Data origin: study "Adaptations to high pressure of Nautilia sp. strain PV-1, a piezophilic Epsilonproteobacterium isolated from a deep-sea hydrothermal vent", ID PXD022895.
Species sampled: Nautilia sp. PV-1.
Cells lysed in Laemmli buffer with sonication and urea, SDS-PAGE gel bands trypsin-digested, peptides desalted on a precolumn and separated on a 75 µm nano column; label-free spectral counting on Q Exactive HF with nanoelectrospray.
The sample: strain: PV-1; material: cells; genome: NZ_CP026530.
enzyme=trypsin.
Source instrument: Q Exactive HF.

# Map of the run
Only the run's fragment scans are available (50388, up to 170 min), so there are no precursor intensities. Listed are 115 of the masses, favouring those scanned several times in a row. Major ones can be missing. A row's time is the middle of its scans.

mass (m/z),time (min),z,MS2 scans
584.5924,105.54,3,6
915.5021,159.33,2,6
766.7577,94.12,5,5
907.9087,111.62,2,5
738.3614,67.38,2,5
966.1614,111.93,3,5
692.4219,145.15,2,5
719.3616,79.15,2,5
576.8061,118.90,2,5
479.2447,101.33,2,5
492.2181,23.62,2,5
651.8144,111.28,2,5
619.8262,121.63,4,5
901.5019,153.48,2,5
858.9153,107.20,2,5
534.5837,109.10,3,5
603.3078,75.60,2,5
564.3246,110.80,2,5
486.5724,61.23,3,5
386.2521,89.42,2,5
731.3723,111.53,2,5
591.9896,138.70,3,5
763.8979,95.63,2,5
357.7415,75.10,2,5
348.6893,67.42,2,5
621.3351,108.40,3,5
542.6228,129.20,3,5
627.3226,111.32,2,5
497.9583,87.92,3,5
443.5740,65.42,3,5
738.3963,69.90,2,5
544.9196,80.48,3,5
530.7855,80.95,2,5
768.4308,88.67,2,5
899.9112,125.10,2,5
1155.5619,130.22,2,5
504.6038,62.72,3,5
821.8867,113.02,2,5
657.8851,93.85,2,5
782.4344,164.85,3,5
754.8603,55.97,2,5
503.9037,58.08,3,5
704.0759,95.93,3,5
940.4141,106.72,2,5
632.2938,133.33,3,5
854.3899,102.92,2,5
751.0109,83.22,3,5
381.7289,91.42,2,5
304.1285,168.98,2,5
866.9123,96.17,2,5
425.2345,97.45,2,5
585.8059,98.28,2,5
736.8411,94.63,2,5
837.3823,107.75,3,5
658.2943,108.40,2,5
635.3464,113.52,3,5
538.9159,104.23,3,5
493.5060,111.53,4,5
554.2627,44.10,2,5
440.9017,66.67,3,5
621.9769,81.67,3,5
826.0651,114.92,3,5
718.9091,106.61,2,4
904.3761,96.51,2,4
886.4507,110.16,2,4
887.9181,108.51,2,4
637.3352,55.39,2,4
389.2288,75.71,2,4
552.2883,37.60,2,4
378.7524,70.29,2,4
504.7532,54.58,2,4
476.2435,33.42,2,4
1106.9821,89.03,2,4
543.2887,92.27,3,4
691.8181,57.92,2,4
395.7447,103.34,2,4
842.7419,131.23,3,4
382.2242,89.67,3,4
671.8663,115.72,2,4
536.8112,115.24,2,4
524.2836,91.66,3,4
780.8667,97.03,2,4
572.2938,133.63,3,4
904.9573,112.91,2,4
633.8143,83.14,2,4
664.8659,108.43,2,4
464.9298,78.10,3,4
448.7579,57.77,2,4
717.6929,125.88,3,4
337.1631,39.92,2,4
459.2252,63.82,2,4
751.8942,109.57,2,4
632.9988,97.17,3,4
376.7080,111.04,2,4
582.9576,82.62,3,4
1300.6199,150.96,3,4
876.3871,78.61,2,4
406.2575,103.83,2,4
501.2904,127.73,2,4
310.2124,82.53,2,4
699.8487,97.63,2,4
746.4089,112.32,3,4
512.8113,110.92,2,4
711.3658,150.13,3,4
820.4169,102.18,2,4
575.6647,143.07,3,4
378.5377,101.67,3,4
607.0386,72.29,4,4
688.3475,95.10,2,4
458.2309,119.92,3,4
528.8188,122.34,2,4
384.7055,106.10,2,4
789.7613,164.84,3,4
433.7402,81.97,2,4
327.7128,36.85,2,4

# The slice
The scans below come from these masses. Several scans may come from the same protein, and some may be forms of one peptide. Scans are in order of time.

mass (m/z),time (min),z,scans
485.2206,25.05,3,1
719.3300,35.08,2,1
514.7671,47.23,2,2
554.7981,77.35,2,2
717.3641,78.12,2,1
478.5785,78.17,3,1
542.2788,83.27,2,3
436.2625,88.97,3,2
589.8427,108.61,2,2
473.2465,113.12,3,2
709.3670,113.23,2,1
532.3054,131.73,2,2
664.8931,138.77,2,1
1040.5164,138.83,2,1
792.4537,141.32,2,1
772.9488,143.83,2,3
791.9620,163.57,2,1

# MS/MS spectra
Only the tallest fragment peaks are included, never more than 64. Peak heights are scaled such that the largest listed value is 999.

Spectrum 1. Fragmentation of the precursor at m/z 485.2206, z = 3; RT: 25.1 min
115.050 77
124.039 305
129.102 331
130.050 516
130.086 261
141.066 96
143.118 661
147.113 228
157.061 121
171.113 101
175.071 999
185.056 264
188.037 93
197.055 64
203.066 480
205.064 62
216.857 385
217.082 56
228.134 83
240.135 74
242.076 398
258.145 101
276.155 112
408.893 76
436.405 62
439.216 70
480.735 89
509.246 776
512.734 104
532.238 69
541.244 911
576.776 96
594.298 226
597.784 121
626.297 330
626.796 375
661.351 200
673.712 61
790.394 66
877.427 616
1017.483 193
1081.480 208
Match: DSGIGM(ox)SEEQKEK (firm, 99%)
Fragment ions:
  147.113 y1
  276.155 y2
  661.351 y5
  790.394 y6
  877.427 y7
  439.216 y7++
  512.734 y8++
  1081.480 y9
  541.244 y9++
  597.784 y10++
  626.297 y11++
  203.066 b2
  129.102 y1-H2O
  130.086 y1-NH3
  258.145 y2-H2O
  480.735 y8-CH4SO++
  1017.483 y9-CH4SO
  509.246 y9-CH4SO++
  532.238 y9-H2O++
  594.298 y11-CH4SO++
  185.056 b2-H2O
  242.076 b3-H2O
  175.071 a2
  143.118 internal GI-CO
  171.113 internal GI
  205.064 internal GM(ox)
  217.082 internal SE
  228.134 internal GIG
  626.796 y11++ iso1

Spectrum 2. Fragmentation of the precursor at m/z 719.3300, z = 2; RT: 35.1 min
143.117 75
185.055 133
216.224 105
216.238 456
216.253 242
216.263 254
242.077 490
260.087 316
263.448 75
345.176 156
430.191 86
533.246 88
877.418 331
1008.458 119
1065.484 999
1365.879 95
Relative to scan 1, the neutral mass is about 15.99 Da lighter. Shared peaks include that scan's y7. Moved by the same mass, divided by the ion's charge: that scan's y9 to 1065.484, y9++ to 533.246.
Match: DSGIGMSEEQKEK (good, 90%)
Fragment ions:
  877.418 y7
  1008.458 y8
  1065.484 y9
  533.246 y9++
  260.087 b3
  430.191 b5
  185.055 b2-H2O
  242.077 b3-H2O

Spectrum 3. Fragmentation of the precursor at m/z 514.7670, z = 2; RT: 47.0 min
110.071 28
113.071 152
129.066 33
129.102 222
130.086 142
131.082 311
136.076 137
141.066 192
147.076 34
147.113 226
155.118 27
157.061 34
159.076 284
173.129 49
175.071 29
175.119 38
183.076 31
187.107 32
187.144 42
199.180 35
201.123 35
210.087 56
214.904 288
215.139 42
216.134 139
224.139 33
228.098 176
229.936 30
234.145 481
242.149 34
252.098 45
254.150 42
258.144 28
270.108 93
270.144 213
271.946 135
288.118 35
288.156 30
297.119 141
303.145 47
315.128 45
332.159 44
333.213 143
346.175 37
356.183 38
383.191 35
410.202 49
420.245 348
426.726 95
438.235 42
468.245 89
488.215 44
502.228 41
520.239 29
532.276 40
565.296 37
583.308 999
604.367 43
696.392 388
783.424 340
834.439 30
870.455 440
Match: GTSSIYSVSK (firm, 99%)
Fragment ions:
  147.113 y1
  234.145 y2
  333.213 y3
  420.245 y4
  583.308 y5
  696.392 y6
  783.424 y7
  870.455 y8
  159.076 b2
  129.102 y1-H2O
  130.086 y1-NH3
  216.134 y2-H2O
  565.296 y5-H2O
  426.726 y8-H2O++
  141.066 b2-H2O
  228.098 b3-H2O
  315.128 b4-H2O
  131.082 a2
  147.076 internal SS-CO
  157.061 internal SS-H2O
  173.129 internal SI-CO
  175.071 internal SS
  187.107 internal SV
  201.123 internal SI
  270.144 internal SSI-H2O
  288.156 internal SSI
  136.076 Y immonium

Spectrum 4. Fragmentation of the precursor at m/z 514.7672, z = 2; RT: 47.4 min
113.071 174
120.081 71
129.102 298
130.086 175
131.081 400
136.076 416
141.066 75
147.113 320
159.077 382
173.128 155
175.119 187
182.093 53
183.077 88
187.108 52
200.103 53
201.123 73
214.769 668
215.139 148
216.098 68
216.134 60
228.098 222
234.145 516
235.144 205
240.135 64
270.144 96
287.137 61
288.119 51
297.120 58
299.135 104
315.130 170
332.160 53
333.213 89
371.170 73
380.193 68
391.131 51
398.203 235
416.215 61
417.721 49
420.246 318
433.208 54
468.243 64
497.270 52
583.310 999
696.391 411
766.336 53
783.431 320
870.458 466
Same precursor as scan 3 and at about the same time. The peaks in common include that scan's y1, y2, y3, y4, y5, y6, y7 and y8.
Match: GTSSIYSVSK (firm, 99%)
Fragment ions:
  147.113 y1
  234.145 y2
  333.213 y3
  420.246 y4
  583.310 y5
  696.391 y6
  783.431 y7
  870.458 y8
  159.077 b2
  129.102 y1-H2O
  130.086 y1-NH3
  216.134 y2-H2O
  141.066 b2-H2O
  228.098 b3-H2O
  315.130 b4-H2O
  131.081 a2
  173.128 internal SI-CO
  187.108 internal SV
  201.123 internal SI
  136.076 Y immonium

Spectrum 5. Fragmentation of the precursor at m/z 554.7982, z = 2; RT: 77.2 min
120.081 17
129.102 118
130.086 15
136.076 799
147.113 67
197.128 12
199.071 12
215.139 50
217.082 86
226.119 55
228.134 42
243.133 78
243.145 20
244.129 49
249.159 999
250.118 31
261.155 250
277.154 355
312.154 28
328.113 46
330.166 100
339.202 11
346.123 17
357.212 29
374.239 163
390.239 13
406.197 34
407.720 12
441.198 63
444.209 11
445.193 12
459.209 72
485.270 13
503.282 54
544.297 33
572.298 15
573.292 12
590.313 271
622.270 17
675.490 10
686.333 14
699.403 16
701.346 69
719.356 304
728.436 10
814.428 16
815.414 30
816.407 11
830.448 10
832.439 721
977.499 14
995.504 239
Match: IYLESELNK (firm, 99%)
Fragment ions:
  147.113 y1
  261.155 y2
  374.239 y3
  503.282 y4
  590.313 y5
  719.356 y6
  832.439 y7
  995.504 y8
  277.154 b2
  390.239 b3
  129.102 y1-H2O
  130.086 y1-NH3
  243.145 y2-H2O
  244.129 y2-NH3
  357.212 y3-NH3
  485.270 y4-H2O
  572.298 y5-H2O
  573.292 y5-NH3
  701.346 y6-H2O
  814.428 y7-H2O
  815.414 y7-NH3
  407.720 y7-H2O++
  977.499 y8-H2O
  249.159 a2
  199.071 internal ES-H2O
  215.139 internal LE-CO
  217.082 internal ES
  228.134 internal LN
  243.133 internal LE
  312.154 internal LES-H2O
  328.113 internal ESE-H2O
  330.166 internal LES
  346.123 internal ESE
  406.197 internal YLE
  444.209 internal SELN
  459.209 internal LESE
  136.076 Y immonium

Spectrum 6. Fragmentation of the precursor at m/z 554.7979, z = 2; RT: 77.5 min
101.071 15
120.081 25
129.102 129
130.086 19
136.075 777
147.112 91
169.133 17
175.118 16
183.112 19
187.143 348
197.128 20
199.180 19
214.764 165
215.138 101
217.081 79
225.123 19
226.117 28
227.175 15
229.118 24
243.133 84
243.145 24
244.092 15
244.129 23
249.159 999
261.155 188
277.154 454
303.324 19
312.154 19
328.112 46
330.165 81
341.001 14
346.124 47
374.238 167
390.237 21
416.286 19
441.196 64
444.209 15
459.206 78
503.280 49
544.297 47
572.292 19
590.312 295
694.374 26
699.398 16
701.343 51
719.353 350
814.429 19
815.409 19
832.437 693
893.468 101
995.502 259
The same precursor as scan 5 and at about the same time. Shared peaks include scan 5's y1, y2, y3, y4, y5, y6, y7 and y8.
Match: IYLESELNK (firm, 99%)
Fragment ions:
  147.112 y1
  261.155 y2
  374.238 y3
  503.280 y4
  590.312 y5
  719.353 y6
  832.437 y7
  995.502 y8
  277.154 b2
  390.237 b3
  129.102 y1-H2O
  130.086 y1-NH3
  243.145 y2-H2O
  244.129 y2-NH3
  701.343 y6-H2O
  814.429 y7-H2O
  815.409 y7-NH3
  249.159 a2
  215.138 internal LE-CO
  217.081 internal ES
  225.123 internal LE-H2O
  243.133 internal LE
  312.154 internal LES-H2O
  328.112 internal ESE-H2O
  330.165 internal LES
  346.124 internal ESE
  444.209 internal SELN
  459.206 internal LESE
  136.075 Y immonium

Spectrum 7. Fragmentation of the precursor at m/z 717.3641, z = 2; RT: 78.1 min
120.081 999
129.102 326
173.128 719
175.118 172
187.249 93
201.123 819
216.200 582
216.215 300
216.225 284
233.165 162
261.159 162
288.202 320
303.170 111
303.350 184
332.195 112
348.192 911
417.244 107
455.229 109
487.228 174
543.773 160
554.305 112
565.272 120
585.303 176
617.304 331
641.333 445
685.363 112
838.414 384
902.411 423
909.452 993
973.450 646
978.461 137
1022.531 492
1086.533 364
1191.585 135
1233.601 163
Match: SLFLANM(ox)SHEIR (firm, 99%)
Fragment ions:
  175.118 y1
  288.202 y2
  417.244 y3
  554.305 y4
  641.333 y5
  902.411 y7
  973.450 y8
  487.228 y8++
  1086.533 y9
  543.773 y9++
  1233.601 y10
  617.304 y10++
  201.123 b2
  348.192 b3
  838.414 y7-CH4SO
  909.452 y8-CH4SO
  455.229 y8-CH4SO++
  1022.531 y9-CH4SO
  585.303 y10-CH4SO++
  173.128 a2
  685.363 parent-CH4SO++
  233.165 internal LF-CO
  261.159 internal LF
  332.195 internal FLA
  120.081 F immonium

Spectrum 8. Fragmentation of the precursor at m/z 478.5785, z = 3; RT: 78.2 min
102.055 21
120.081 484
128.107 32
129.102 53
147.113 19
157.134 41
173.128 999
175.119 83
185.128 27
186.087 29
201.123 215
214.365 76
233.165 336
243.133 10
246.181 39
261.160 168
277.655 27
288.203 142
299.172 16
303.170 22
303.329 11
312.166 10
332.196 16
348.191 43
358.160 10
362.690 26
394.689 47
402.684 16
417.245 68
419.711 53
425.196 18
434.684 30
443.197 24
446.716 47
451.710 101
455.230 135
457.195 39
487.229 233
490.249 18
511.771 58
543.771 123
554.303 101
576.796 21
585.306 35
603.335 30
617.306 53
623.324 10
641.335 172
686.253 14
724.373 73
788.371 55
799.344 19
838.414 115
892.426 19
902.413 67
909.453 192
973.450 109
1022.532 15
The same neutral mass as scan 7, at another charge and at about the same time. Shared peaks include that scan's y3, y4, y5, y7, y8, y8++, y9++ and y10++.
Match: SLFLANM(ox)SHEIR (firm, 99%)
Fragment ions:
  175.119 y1
  288.203 y2
  417.245 y3
  554.303 y4
  277.655 y4++
  641.335 y5
  788.371 y6
  394.689 y6++
  902.413 y7
  451.710 y7++
  973.450 y8
  487.229 y8++
  543.771 y9++
  617.306 y10++
  201.123 b2
  348.191 b3
  623.324 y5-H2O
  312.166 y5-H2O++
  724.373 y6-CH4SO
  362.690 y6-CH4SO++
  838.414 y7-CH4SO
  419.711 y7-CH4SO++
  443.197 y7-NH3++
  909.453 y8-CH4SO
  455.230 y8-CH4SO++
  1022.532 y9-CH4SO
  511.771 y9-CH4SO++
  585.306 y10-CH4SO++
  173.128 a2
  157.134 internal LA-CO
  185.128 internal LA
  186.087 internal AN
  233.165 internal LF-CO
  243.133 internal EI
  261.160 internal LF
  299.172 internal LAN
  332.196 internal FLA
  102.055 E immonium
  120.081 F immonium

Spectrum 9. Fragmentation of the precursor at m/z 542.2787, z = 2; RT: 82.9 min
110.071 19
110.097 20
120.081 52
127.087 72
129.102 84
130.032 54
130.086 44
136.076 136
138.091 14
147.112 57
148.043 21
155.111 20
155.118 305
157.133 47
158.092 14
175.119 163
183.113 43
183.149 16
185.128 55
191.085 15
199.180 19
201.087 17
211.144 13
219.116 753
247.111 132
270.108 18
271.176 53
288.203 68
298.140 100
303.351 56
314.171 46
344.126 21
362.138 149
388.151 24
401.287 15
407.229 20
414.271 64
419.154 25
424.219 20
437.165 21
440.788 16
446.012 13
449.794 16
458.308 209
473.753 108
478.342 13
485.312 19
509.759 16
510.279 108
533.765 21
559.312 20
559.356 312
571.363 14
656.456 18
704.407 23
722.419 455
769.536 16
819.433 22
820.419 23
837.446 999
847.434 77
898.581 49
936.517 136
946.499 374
Match: M(ox)VDYTGIIR (firm, 99%)
Fragment ions:
  175.119 y1
  288.203 y2
  401.287 y3
  458.308 y4
  559.356 y5
  722.419 y6
  837.446 y7
  936.517 y8
  247.111 b2
  362.138 b3
  158.092 y1-NH3
  271.176 y2-NH3
  704.407 y6-H2O
  819.433 y7-H2O
  820.419 y7-NH3
  183.113 b2-CH4SO
  298.140 b3-CH4SO
  344.126 b3-H2O
  219.116 a2
  510.279 parent-CH4SO++
  533.765 parent-NH3++
  437.165 internal DYTG
  136.076 Y immonium

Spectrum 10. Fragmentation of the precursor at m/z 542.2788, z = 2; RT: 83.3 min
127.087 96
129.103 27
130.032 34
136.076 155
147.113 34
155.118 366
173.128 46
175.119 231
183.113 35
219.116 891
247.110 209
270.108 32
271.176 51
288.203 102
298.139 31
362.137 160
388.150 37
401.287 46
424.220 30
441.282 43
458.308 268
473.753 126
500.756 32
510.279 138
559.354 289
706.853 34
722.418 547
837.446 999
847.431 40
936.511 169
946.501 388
The same precursor as scan 9 and at about the same time. The peaks in common include that scan's y1, y2, y3, y4, y5, y6, y7 and y8.
Match: M(ox)VDYTGIIR (firm, 99%)
Fragment ions:
  175.119 y1
  288.203 y2
  401.287 y3
  458.308 y4
  559.354 y5
  722.418 y6
  837.446 y7
  936.511 y8
  247.110 b2
  362.137 b3
  271.176 y2-NH3
  441.282 y4-NH3
  183.113 b2-CH4SO
  298.139 b3-CH4SO
  219.116 a2
  510.279 parent-CH4SO++
  136.076 Y immonium

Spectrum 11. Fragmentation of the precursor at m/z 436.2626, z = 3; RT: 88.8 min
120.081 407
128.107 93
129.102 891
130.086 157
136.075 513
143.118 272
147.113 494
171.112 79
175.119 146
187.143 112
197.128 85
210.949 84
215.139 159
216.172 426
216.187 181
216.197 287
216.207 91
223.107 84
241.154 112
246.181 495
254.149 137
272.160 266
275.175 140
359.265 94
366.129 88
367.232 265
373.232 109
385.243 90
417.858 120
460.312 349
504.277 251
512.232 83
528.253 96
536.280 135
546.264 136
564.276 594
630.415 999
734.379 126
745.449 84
Match: KYGGTGLGLTIVK (firm, 99%)
Fragment ions:
  147.113 y1
  246.181 y2
  359.265 y3
  460.312 y4
  630.415 y6
  564.276 b6
  734.379 b8
  129.102 y1-H2O
  130.086 y1-NH3
  546.264 b6-H2O
  536.280 a6
  143.118 internal GL-CO
  171.112 internal GL
  187.143 internal LT-CO
  197.128 internal LT-H2O
  215.139 internal LT
  254.149 internal TGL-H2O
  272.160 internal TGL
  385.243 internal LGLT
  136.075 Y immonium

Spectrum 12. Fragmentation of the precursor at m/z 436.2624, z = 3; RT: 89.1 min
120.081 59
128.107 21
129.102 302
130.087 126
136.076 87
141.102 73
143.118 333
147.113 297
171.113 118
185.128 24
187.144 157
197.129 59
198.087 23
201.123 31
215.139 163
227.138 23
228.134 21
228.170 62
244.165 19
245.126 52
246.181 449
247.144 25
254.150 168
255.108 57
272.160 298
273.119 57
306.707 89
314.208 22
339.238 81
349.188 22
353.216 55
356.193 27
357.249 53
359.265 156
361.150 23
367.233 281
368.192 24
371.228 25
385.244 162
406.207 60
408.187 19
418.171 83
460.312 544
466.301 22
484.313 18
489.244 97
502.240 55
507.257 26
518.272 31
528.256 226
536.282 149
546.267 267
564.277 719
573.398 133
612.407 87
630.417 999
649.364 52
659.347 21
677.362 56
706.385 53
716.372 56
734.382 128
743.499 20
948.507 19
The same precursor as scan 11 and at about the same time. The peaks in common include that scan's b6, b8, y1, y2, y3, y4 and y6.
Match: KYGGTGLGLTIVK (firm, 99%)
Fragment ions:
  147.113 y1
  246.181 y2
  359.265 y3
  460.312 y4
  573.398 y5
  630.417 y6
  743.499 y7
  349.188 b3
  406.207 b4
  507.257 b5
  564.277 b6
  677.362 b7
  734.382 b8
  948.507 b10
  129.102 y1-H2O
  130.087 y1-NH3
  228.170 y2-H2O
  612.407 y6-H2O
  306.707 y6-H2O++
  489.244 b5-H2O
  245.126 b5-H2O++
  546.267 b6-H2O
  659.347 b7-H2O
  716.372 b8-H2O
  536.282 a6
  649.364 a7
  706.385 a8
  143.118 internal GL-CO
  171.113 internal GL
  187.144 internal LT-CO
  197.129 internal LT-H2O
  215.139 internal LT
  228.134 internal GLG
  254.150 internal TGL-H2O
  272.160 internal TGL
  273.119 internal GGTG
  314.208 internal TIV
  385.244 internal LGLT
  136.076 Y immonium

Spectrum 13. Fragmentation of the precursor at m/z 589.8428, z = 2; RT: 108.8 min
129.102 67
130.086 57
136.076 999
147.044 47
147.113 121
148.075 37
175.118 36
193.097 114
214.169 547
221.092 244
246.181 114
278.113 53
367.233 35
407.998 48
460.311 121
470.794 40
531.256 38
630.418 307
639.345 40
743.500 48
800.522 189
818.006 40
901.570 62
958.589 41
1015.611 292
Against scan 12, the neutral mass is about 128.09 Da lighter. Shared peaks include that scan's y1, y2, y4, y6 and y7. Shifted by that mass: that scan's b3 to 221.092 (b2 here), b4 to 278.113 (b3 here).
Match: YGGTGLGLTIVK (firm, 99%)
Fragment ions:
  147.113 y1
  246.181 y2
  460.311 y4
  630.418 y6
  743.500 y7
  800.522 y8
  901.570 y9
  958.589 y10
  1015.611 y11
  221.092 b2
  278.113 b3
  129.102 y1-H2O
  130.086 y1-NH3
  470.794 y10-H2O++
  531.256 b6-H2O
  193.097 a2
  136.076 Y immonium

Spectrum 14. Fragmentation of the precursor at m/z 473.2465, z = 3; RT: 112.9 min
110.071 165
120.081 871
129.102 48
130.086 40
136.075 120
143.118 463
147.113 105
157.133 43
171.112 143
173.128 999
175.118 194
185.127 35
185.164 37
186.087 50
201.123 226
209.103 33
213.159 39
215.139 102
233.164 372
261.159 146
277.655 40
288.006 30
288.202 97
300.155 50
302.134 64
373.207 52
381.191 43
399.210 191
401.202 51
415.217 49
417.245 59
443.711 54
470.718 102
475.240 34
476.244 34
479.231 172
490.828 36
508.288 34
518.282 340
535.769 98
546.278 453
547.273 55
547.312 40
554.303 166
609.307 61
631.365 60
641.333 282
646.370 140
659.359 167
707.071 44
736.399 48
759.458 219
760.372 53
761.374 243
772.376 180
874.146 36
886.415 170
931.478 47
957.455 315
Compared with scan 7, this peptide measures about 16.00 Da lighter. Shared peaks include that scan's b2, y1, y2, y3, y4 and y5. Shifted by that mass, divided by the ion's charge: that scan's y7 to 886.415, y8 to 957.455, y8++ to 479.231, y9++ to 535.769, y10++ to 609.307.
Match: SLFLANMSHEIR (firm, 99%)
Fragment ions:
  175.118 y1
  288.202 y2
  417.245 y3
  554.303 y4
  277.655 y4++
  641.333 y5
  772.376 y6
  886.415 y7
  443.711 y7++
  957.455 y8
  479.231 y8++
  535.769 y9++
  609.307 y10++
  201.123 b2
  470.718 y8-NH3++
  760.372 b7-NH3
  173.128 a2
  157.133 internal LA-CO
  185.127 internal LA
  186.087 internal AN
  233.164 internal LF-CO
  261.159 internal LF
  110.071 H immonium
  120.081 F immonium

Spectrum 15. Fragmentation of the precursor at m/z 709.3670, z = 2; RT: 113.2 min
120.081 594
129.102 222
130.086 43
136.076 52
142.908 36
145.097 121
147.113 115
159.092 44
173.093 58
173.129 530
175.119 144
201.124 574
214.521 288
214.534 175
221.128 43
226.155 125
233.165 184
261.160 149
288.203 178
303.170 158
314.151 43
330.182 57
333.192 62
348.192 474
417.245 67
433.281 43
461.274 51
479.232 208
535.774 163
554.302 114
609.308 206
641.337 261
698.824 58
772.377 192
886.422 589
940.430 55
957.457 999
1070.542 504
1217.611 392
The same neutral mass as scan 14, in a different charge state and at about the same time. Shared peaks include scan 14's y4, y5, y6, y7, y8, y8++, y9++ and y10++.
Match: SLFLANMSHEIR (firm, 99%)
Fragment ions:
  175.119 y1
  288.203 y2
  417.245 y3
  554.302 y4
  641.337 y5
  772.377 y6
  886.422 y7
  957.457 y8
  479.232 y8++
  1070.542 y9
  535.774 y9++
  1217.611 y10
  609.308 y10++
  201.124 b2
  348.192 b3
  461.274 b4
  940.430 y8-NH3
  330.182 b3-H2O
  173.129 a2
  433.281 a4
  233.165 internal LF-CO
  261.160 internal LF
  120.081 F immonium

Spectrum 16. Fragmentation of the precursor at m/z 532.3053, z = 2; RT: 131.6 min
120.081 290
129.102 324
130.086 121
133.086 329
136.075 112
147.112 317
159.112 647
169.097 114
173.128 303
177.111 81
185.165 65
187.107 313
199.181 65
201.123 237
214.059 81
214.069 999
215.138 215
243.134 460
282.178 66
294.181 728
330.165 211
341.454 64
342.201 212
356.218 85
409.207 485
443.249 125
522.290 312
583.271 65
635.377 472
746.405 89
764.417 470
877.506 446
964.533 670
Match: VSLELIDFK (firm, 99%)
Fragment ions:
  147.112 y1
  294.181 y2
  409.207 y3
  522.290 y4
  635.377 y5
  764.417 y6
  877.506 y7
  964.533 y8
  187.107 b2
  129.102 y1-H2O
  130.086 y1-NH3
  746.405 y6-H2O
  169.097 b2-H2O
  282.178 b3-H2O
  159.112 a2
  173.128 internal SL-CO
  201.123 internal SL
  215.138 internal LE-CO
  243.134 internal LE
  330.165 internal SLE
  342.201 internal LID
  356.218 internal LEL
  443.249 internal SLEL
  120.081 F immonium

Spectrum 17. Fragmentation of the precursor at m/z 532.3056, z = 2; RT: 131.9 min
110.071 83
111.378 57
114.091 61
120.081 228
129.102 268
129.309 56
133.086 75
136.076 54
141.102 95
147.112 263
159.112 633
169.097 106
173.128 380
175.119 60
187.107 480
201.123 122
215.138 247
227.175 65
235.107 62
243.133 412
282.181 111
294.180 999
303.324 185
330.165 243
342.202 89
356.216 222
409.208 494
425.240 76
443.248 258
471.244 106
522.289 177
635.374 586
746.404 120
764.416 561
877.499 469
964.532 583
The same precursor as scan 16 and at about the same time. Recurring here: scan 16's y1, y2, y3, y4, y5, y6, y7 and y8.
Match: VSLELIDFK (firm, 99%)
Fragment ions:
  147.112 y1
  294.180 y2
  409.208 y3
  522.289 y4
  635.374 y5
  764.416 y6
  877.499 y7
  964.532 y8
  187.107 b2
  129.102 y1-H2O
  746.404 y6-H2O
  169.097 b2-H2O
  282.181 b3-H2O
  159.112 a2
  173.128 internal SL-CO
  201.123 internal SL
  215.138 internal LE-CO
  227.175 internal LI
  243.133 internal LE
  330.165 internal SLE
  342.202 internal LID
  356.216 internal LEL
  443.248 internal SLEL
  471.244 internal ELID
  120.081 F immonium

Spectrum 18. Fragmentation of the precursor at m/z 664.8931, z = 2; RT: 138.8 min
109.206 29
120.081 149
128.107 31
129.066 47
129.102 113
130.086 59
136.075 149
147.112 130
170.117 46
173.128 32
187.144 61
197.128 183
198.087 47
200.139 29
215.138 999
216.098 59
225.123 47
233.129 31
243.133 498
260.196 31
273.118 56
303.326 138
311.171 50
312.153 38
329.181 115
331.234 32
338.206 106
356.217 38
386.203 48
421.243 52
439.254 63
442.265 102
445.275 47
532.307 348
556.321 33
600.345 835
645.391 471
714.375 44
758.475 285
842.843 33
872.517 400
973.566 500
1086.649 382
Match: EILTNLLSNAIK (firm, 99%)
Fragment ions:
  147.112 y1
  260.196 y2
  331.234 y3
  445.275 y4
  532.307 y5
  645.391 y6
  758.475 y7
  872.517 y8
  973.566 y9
  1086.649 y10
  243.133 b2
  356.217 b3
  129.102 y1-H2O
  130.086 y1-NH3
  225.123 b2-H2O
  338.206 b3-H2O
  439.254 b4-H2O
  215.138 a2
  198.087 internal TN-H2O
  216.098 internal TN
  273.118 internal SNA
  311.171 internal LTN-H2O
  329.181 internal LTN
  386.203 internal LSNA
  442.265 internal ILTN

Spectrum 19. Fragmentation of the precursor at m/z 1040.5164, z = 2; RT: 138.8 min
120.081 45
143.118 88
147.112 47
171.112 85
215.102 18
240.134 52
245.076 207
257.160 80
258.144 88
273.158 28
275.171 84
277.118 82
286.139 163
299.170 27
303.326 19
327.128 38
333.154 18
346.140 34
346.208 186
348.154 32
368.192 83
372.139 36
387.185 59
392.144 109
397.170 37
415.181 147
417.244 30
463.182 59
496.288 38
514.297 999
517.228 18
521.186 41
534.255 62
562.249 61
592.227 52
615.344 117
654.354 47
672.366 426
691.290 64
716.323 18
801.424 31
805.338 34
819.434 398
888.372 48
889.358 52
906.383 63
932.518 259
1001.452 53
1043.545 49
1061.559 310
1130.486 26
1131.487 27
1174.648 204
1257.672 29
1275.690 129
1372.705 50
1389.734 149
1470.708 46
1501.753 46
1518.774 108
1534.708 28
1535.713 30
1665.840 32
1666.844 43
Match: AVDEFENTIELFGTPAAQK (firm, 99%)
Fragment ions:
  147.112 y1
  275.171 y2
  346.208 y3
  417.244 y4
  514.297 y5
  615.344 y6
  672.366 y7
  819.434 y8
  932.518 y9
  1061.559 y10
  1174.648 y11
  1275.690 y12
  1389.734 y13
  1518.774 y14
  1665.840 y15
  171.112 b2
  286.139 b3
  415.181 b4
  562.249 b5
  691.290 b6
  805.338 b7
  906.383 b8
  257.160 y2-H2O
  654.354 y7-H2O
  801.424 y8-H2O
  1043.545 y10-H2O
  1257.672 y12-H2O
  1372.705 y13-NH3
  1501.753 y14-NH3
  397.170 b4-H2O
  888.372 b8-H2O
  889.358 b8-NH3
  1001.452 b9-H2O
  1131.487 b10-NH3
  143.118 a2
  258.144 a3
  387.185 a4
  534.255 a5
  215.102 internal VD
  240.134 internal PAA
  245.076 internal DE
  277.118 internal EF
  368.192 internal PAAQ
  392.144 internal DEF
  521.186 internal DEFE
  120.081 F immonium
  1666.844 y15 iso1

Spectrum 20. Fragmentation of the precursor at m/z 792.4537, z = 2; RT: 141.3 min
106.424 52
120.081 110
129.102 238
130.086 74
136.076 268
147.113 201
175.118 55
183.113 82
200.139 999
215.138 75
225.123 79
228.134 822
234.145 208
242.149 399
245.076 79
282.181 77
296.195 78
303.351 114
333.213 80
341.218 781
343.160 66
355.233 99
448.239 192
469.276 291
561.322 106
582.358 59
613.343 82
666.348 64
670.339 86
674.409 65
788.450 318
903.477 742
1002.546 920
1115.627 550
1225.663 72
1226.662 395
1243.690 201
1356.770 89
Match: NLLQIVN(deam)NILDVSK (good, 95%)
Fragment ions:
  147.113 y1
  234.145 y2
  333.213 y3
  448.239 y4
  561.322 y5
  674.409 y6
  788.450 y7
  903.477 y8
  1002.546 y9
  1115.627 y10
  1243.690 y11
  1356.770 y12
  228.134 b2
  341.218 b3
  469.276 b4
  582.358 b5
  129.102 y1-H2O
  130.086 y1-NH3
  1226.662 y11-NH3
  613.343 y11-H2O++
  200.139 a2
  242.149 internal LQ
  343.160 internal N(deam)NI
  355.233 internal LLQ

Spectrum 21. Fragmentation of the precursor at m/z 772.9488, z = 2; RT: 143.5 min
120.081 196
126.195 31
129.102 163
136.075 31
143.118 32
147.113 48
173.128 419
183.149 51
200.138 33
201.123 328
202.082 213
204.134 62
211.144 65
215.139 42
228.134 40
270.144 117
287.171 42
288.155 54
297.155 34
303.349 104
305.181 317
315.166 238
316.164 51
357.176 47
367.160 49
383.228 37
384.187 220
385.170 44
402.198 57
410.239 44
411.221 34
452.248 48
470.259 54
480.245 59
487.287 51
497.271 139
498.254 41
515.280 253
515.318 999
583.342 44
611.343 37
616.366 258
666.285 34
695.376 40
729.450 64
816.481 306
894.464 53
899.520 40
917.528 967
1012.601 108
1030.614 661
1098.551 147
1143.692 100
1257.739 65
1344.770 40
Match: SLSNLLTSLTPITGK (firm, 99%)
Fragment ions:
  147.113 y1
  204.134 y2
  305.181 y3
  515.318 y5
  616.366 y6
  729.450 y7
  816.481 y8
  917.528 y9
  1030.614 y10
  1143.692 y11
  1257.739 y12
  1344.770 y13
  201.123 b2
  288.155 b3
  402.198 b4
  515.280 b5
  129.102 y1-H2O
  287.171 y3-H2O
  899.520 y9-H2O
  1012.601 y10-H2O
  270.144 b3-H2O
  384.187 b4-H2O
  385.170 b4-NH3
  497.271 b5-H2O
  498.254 b5-NH3
  611.343 b6-NH3
  173.128 a2
  487.287 a5
  183.149 internal PI-CO
  200.138 internal NL-CO
  202.082 internal SN
  211.144 internal PI
  215.139 internal LT
  228.134 internal NL
  297.155 internal LSN-H2O
  315.166 internal LSN

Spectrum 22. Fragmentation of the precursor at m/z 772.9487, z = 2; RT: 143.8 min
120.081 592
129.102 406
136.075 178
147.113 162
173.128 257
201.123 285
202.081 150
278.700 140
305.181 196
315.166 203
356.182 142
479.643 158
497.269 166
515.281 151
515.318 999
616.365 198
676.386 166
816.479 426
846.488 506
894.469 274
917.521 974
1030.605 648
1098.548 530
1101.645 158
The same precursor as scan 21 and at about the same time. The peaks in common include scan 21's b5, y1, y3, y5, y6, y8, y9 and y10.
Match: SLSNLLTSLTPITGK (firm, 99%)
Fragment ions:
  147.113 y1
  305.181 y3
  515.318 y5
  616.365 y6
  816.479 y8
  917.521 y9
  1030.605 y10
  201.123 b2
  515.281 b5
  129.102 y1-H2O
  497.269 b5-H2O
  173.128 a2
  202.081 internal SN
  315.166 internal LSN

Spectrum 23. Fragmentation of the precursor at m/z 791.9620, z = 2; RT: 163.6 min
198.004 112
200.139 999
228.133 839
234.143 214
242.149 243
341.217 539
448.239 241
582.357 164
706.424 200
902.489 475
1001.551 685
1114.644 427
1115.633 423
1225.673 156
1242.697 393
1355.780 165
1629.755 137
Relative to scan 20, the neutral mass is about 0.98 Da lighter. The peaks in common include that scan's b2, b3, b5, y2 and y4. Moved by the same mass: scan 20's y8 to 902.489, y9 to 1001.551, y10 to 1114.644, y11 to 1242.697, y12 to 1355.780.
Match: NLLQIVNNILDVSK (firm, 99%)
Fragment ions:
  234.143 y2
  448.239 y4
  902.489 y8
  1001.551 y9
  1114.644 y10
  1242.697 y11
  1355.780 y12
  228.133 b2
  341.217 b3
  582.357 b5
  1225.673 y11-NH3
  200.139 a2
  242.149 internal LQ

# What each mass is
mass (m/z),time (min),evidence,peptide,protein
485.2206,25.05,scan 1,DSGIGM(ox)SEEQKEK,Sensory/regulatory protein RpfC (B9L5M9)
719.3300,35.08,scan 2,DSGIGMSEEQKEK,Sensory/regulatory protein RpfC (B9L5M9)
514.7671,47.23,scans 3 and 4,GTSSIYSVSK,Sensory/regulatory protein RpfC (B9L5M9)
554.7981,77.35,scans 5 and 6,IYLESELNK,Sensory/regulatory protein RpfC (B9L5M9)
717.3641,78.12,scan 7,SLFLANM(ox)SHEIR,Sensory/regulatory protein RpfC (B9L5M9)
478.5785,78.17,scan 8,SLFLANM(ox)SHEIR,Sensory/regulatory protein RpfC (B9L5M9)
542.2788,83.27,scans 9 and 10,M(ox)VDYTGIIR,Sensory/regulatory protein RpfC (B9L5M9)
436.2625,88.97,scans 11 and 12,KYGGTGLGLTIVK,Sensory/regulatory protein RpfC (B9L5M9)
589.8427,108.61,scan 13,YGGTGLGLTIVK,Sensory/regulatory protein RpfC (B9L5M9)
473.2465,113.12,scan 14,SLFLANMSHEIR,Sensory/regulatory protein RpfC (B9L5M9)
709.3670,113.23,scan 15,SLFLANMSHEIR,Sensory/regulatory protein RpfC (B9L5M9)
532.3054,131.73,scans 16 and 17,VSLELIDFK,Sensory/regulatory protein RpfC (B9L5M9)
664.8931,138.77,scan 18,EILTNLLSNAIK,Sensory/regulatory protein RpfC (B9L5M9)
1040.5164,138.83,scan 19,AVDEFENTIELFGTPAAQK,Sensory/regulatory protein RpfC (B9L5M9)
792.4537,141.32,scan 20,NLLQIVN(deam)NILDVSK,Sensory/regulatory protein RpfC (B9L5M9)
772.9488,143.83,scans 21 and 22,SLSNLLTSLTPITGK,Sensory/regulatory protein RpfC (B9L5M9)
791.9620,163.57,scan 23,NLLQIVNNILDVSK,Sensory/regulatory protein RpfC (B9L5M9)

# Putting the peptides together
- Scans 1, 2, 3, 4, 5, 6, 7, 8, 9, 10, 11, 12, 13, 14, 15, 16, 17, 18, 19, 20, 21, 22 and 23: 12 peptides of Sensory/regulatory protein RpfC (NAMH_1274, B9L5M9, Nautilia profundicola). These scans cover residues 63-72, 178-186, 341-355, 396-407, 442-455, 461-488, 513-524, 554-566, 581-593 and 603-611 of its 1030 residues.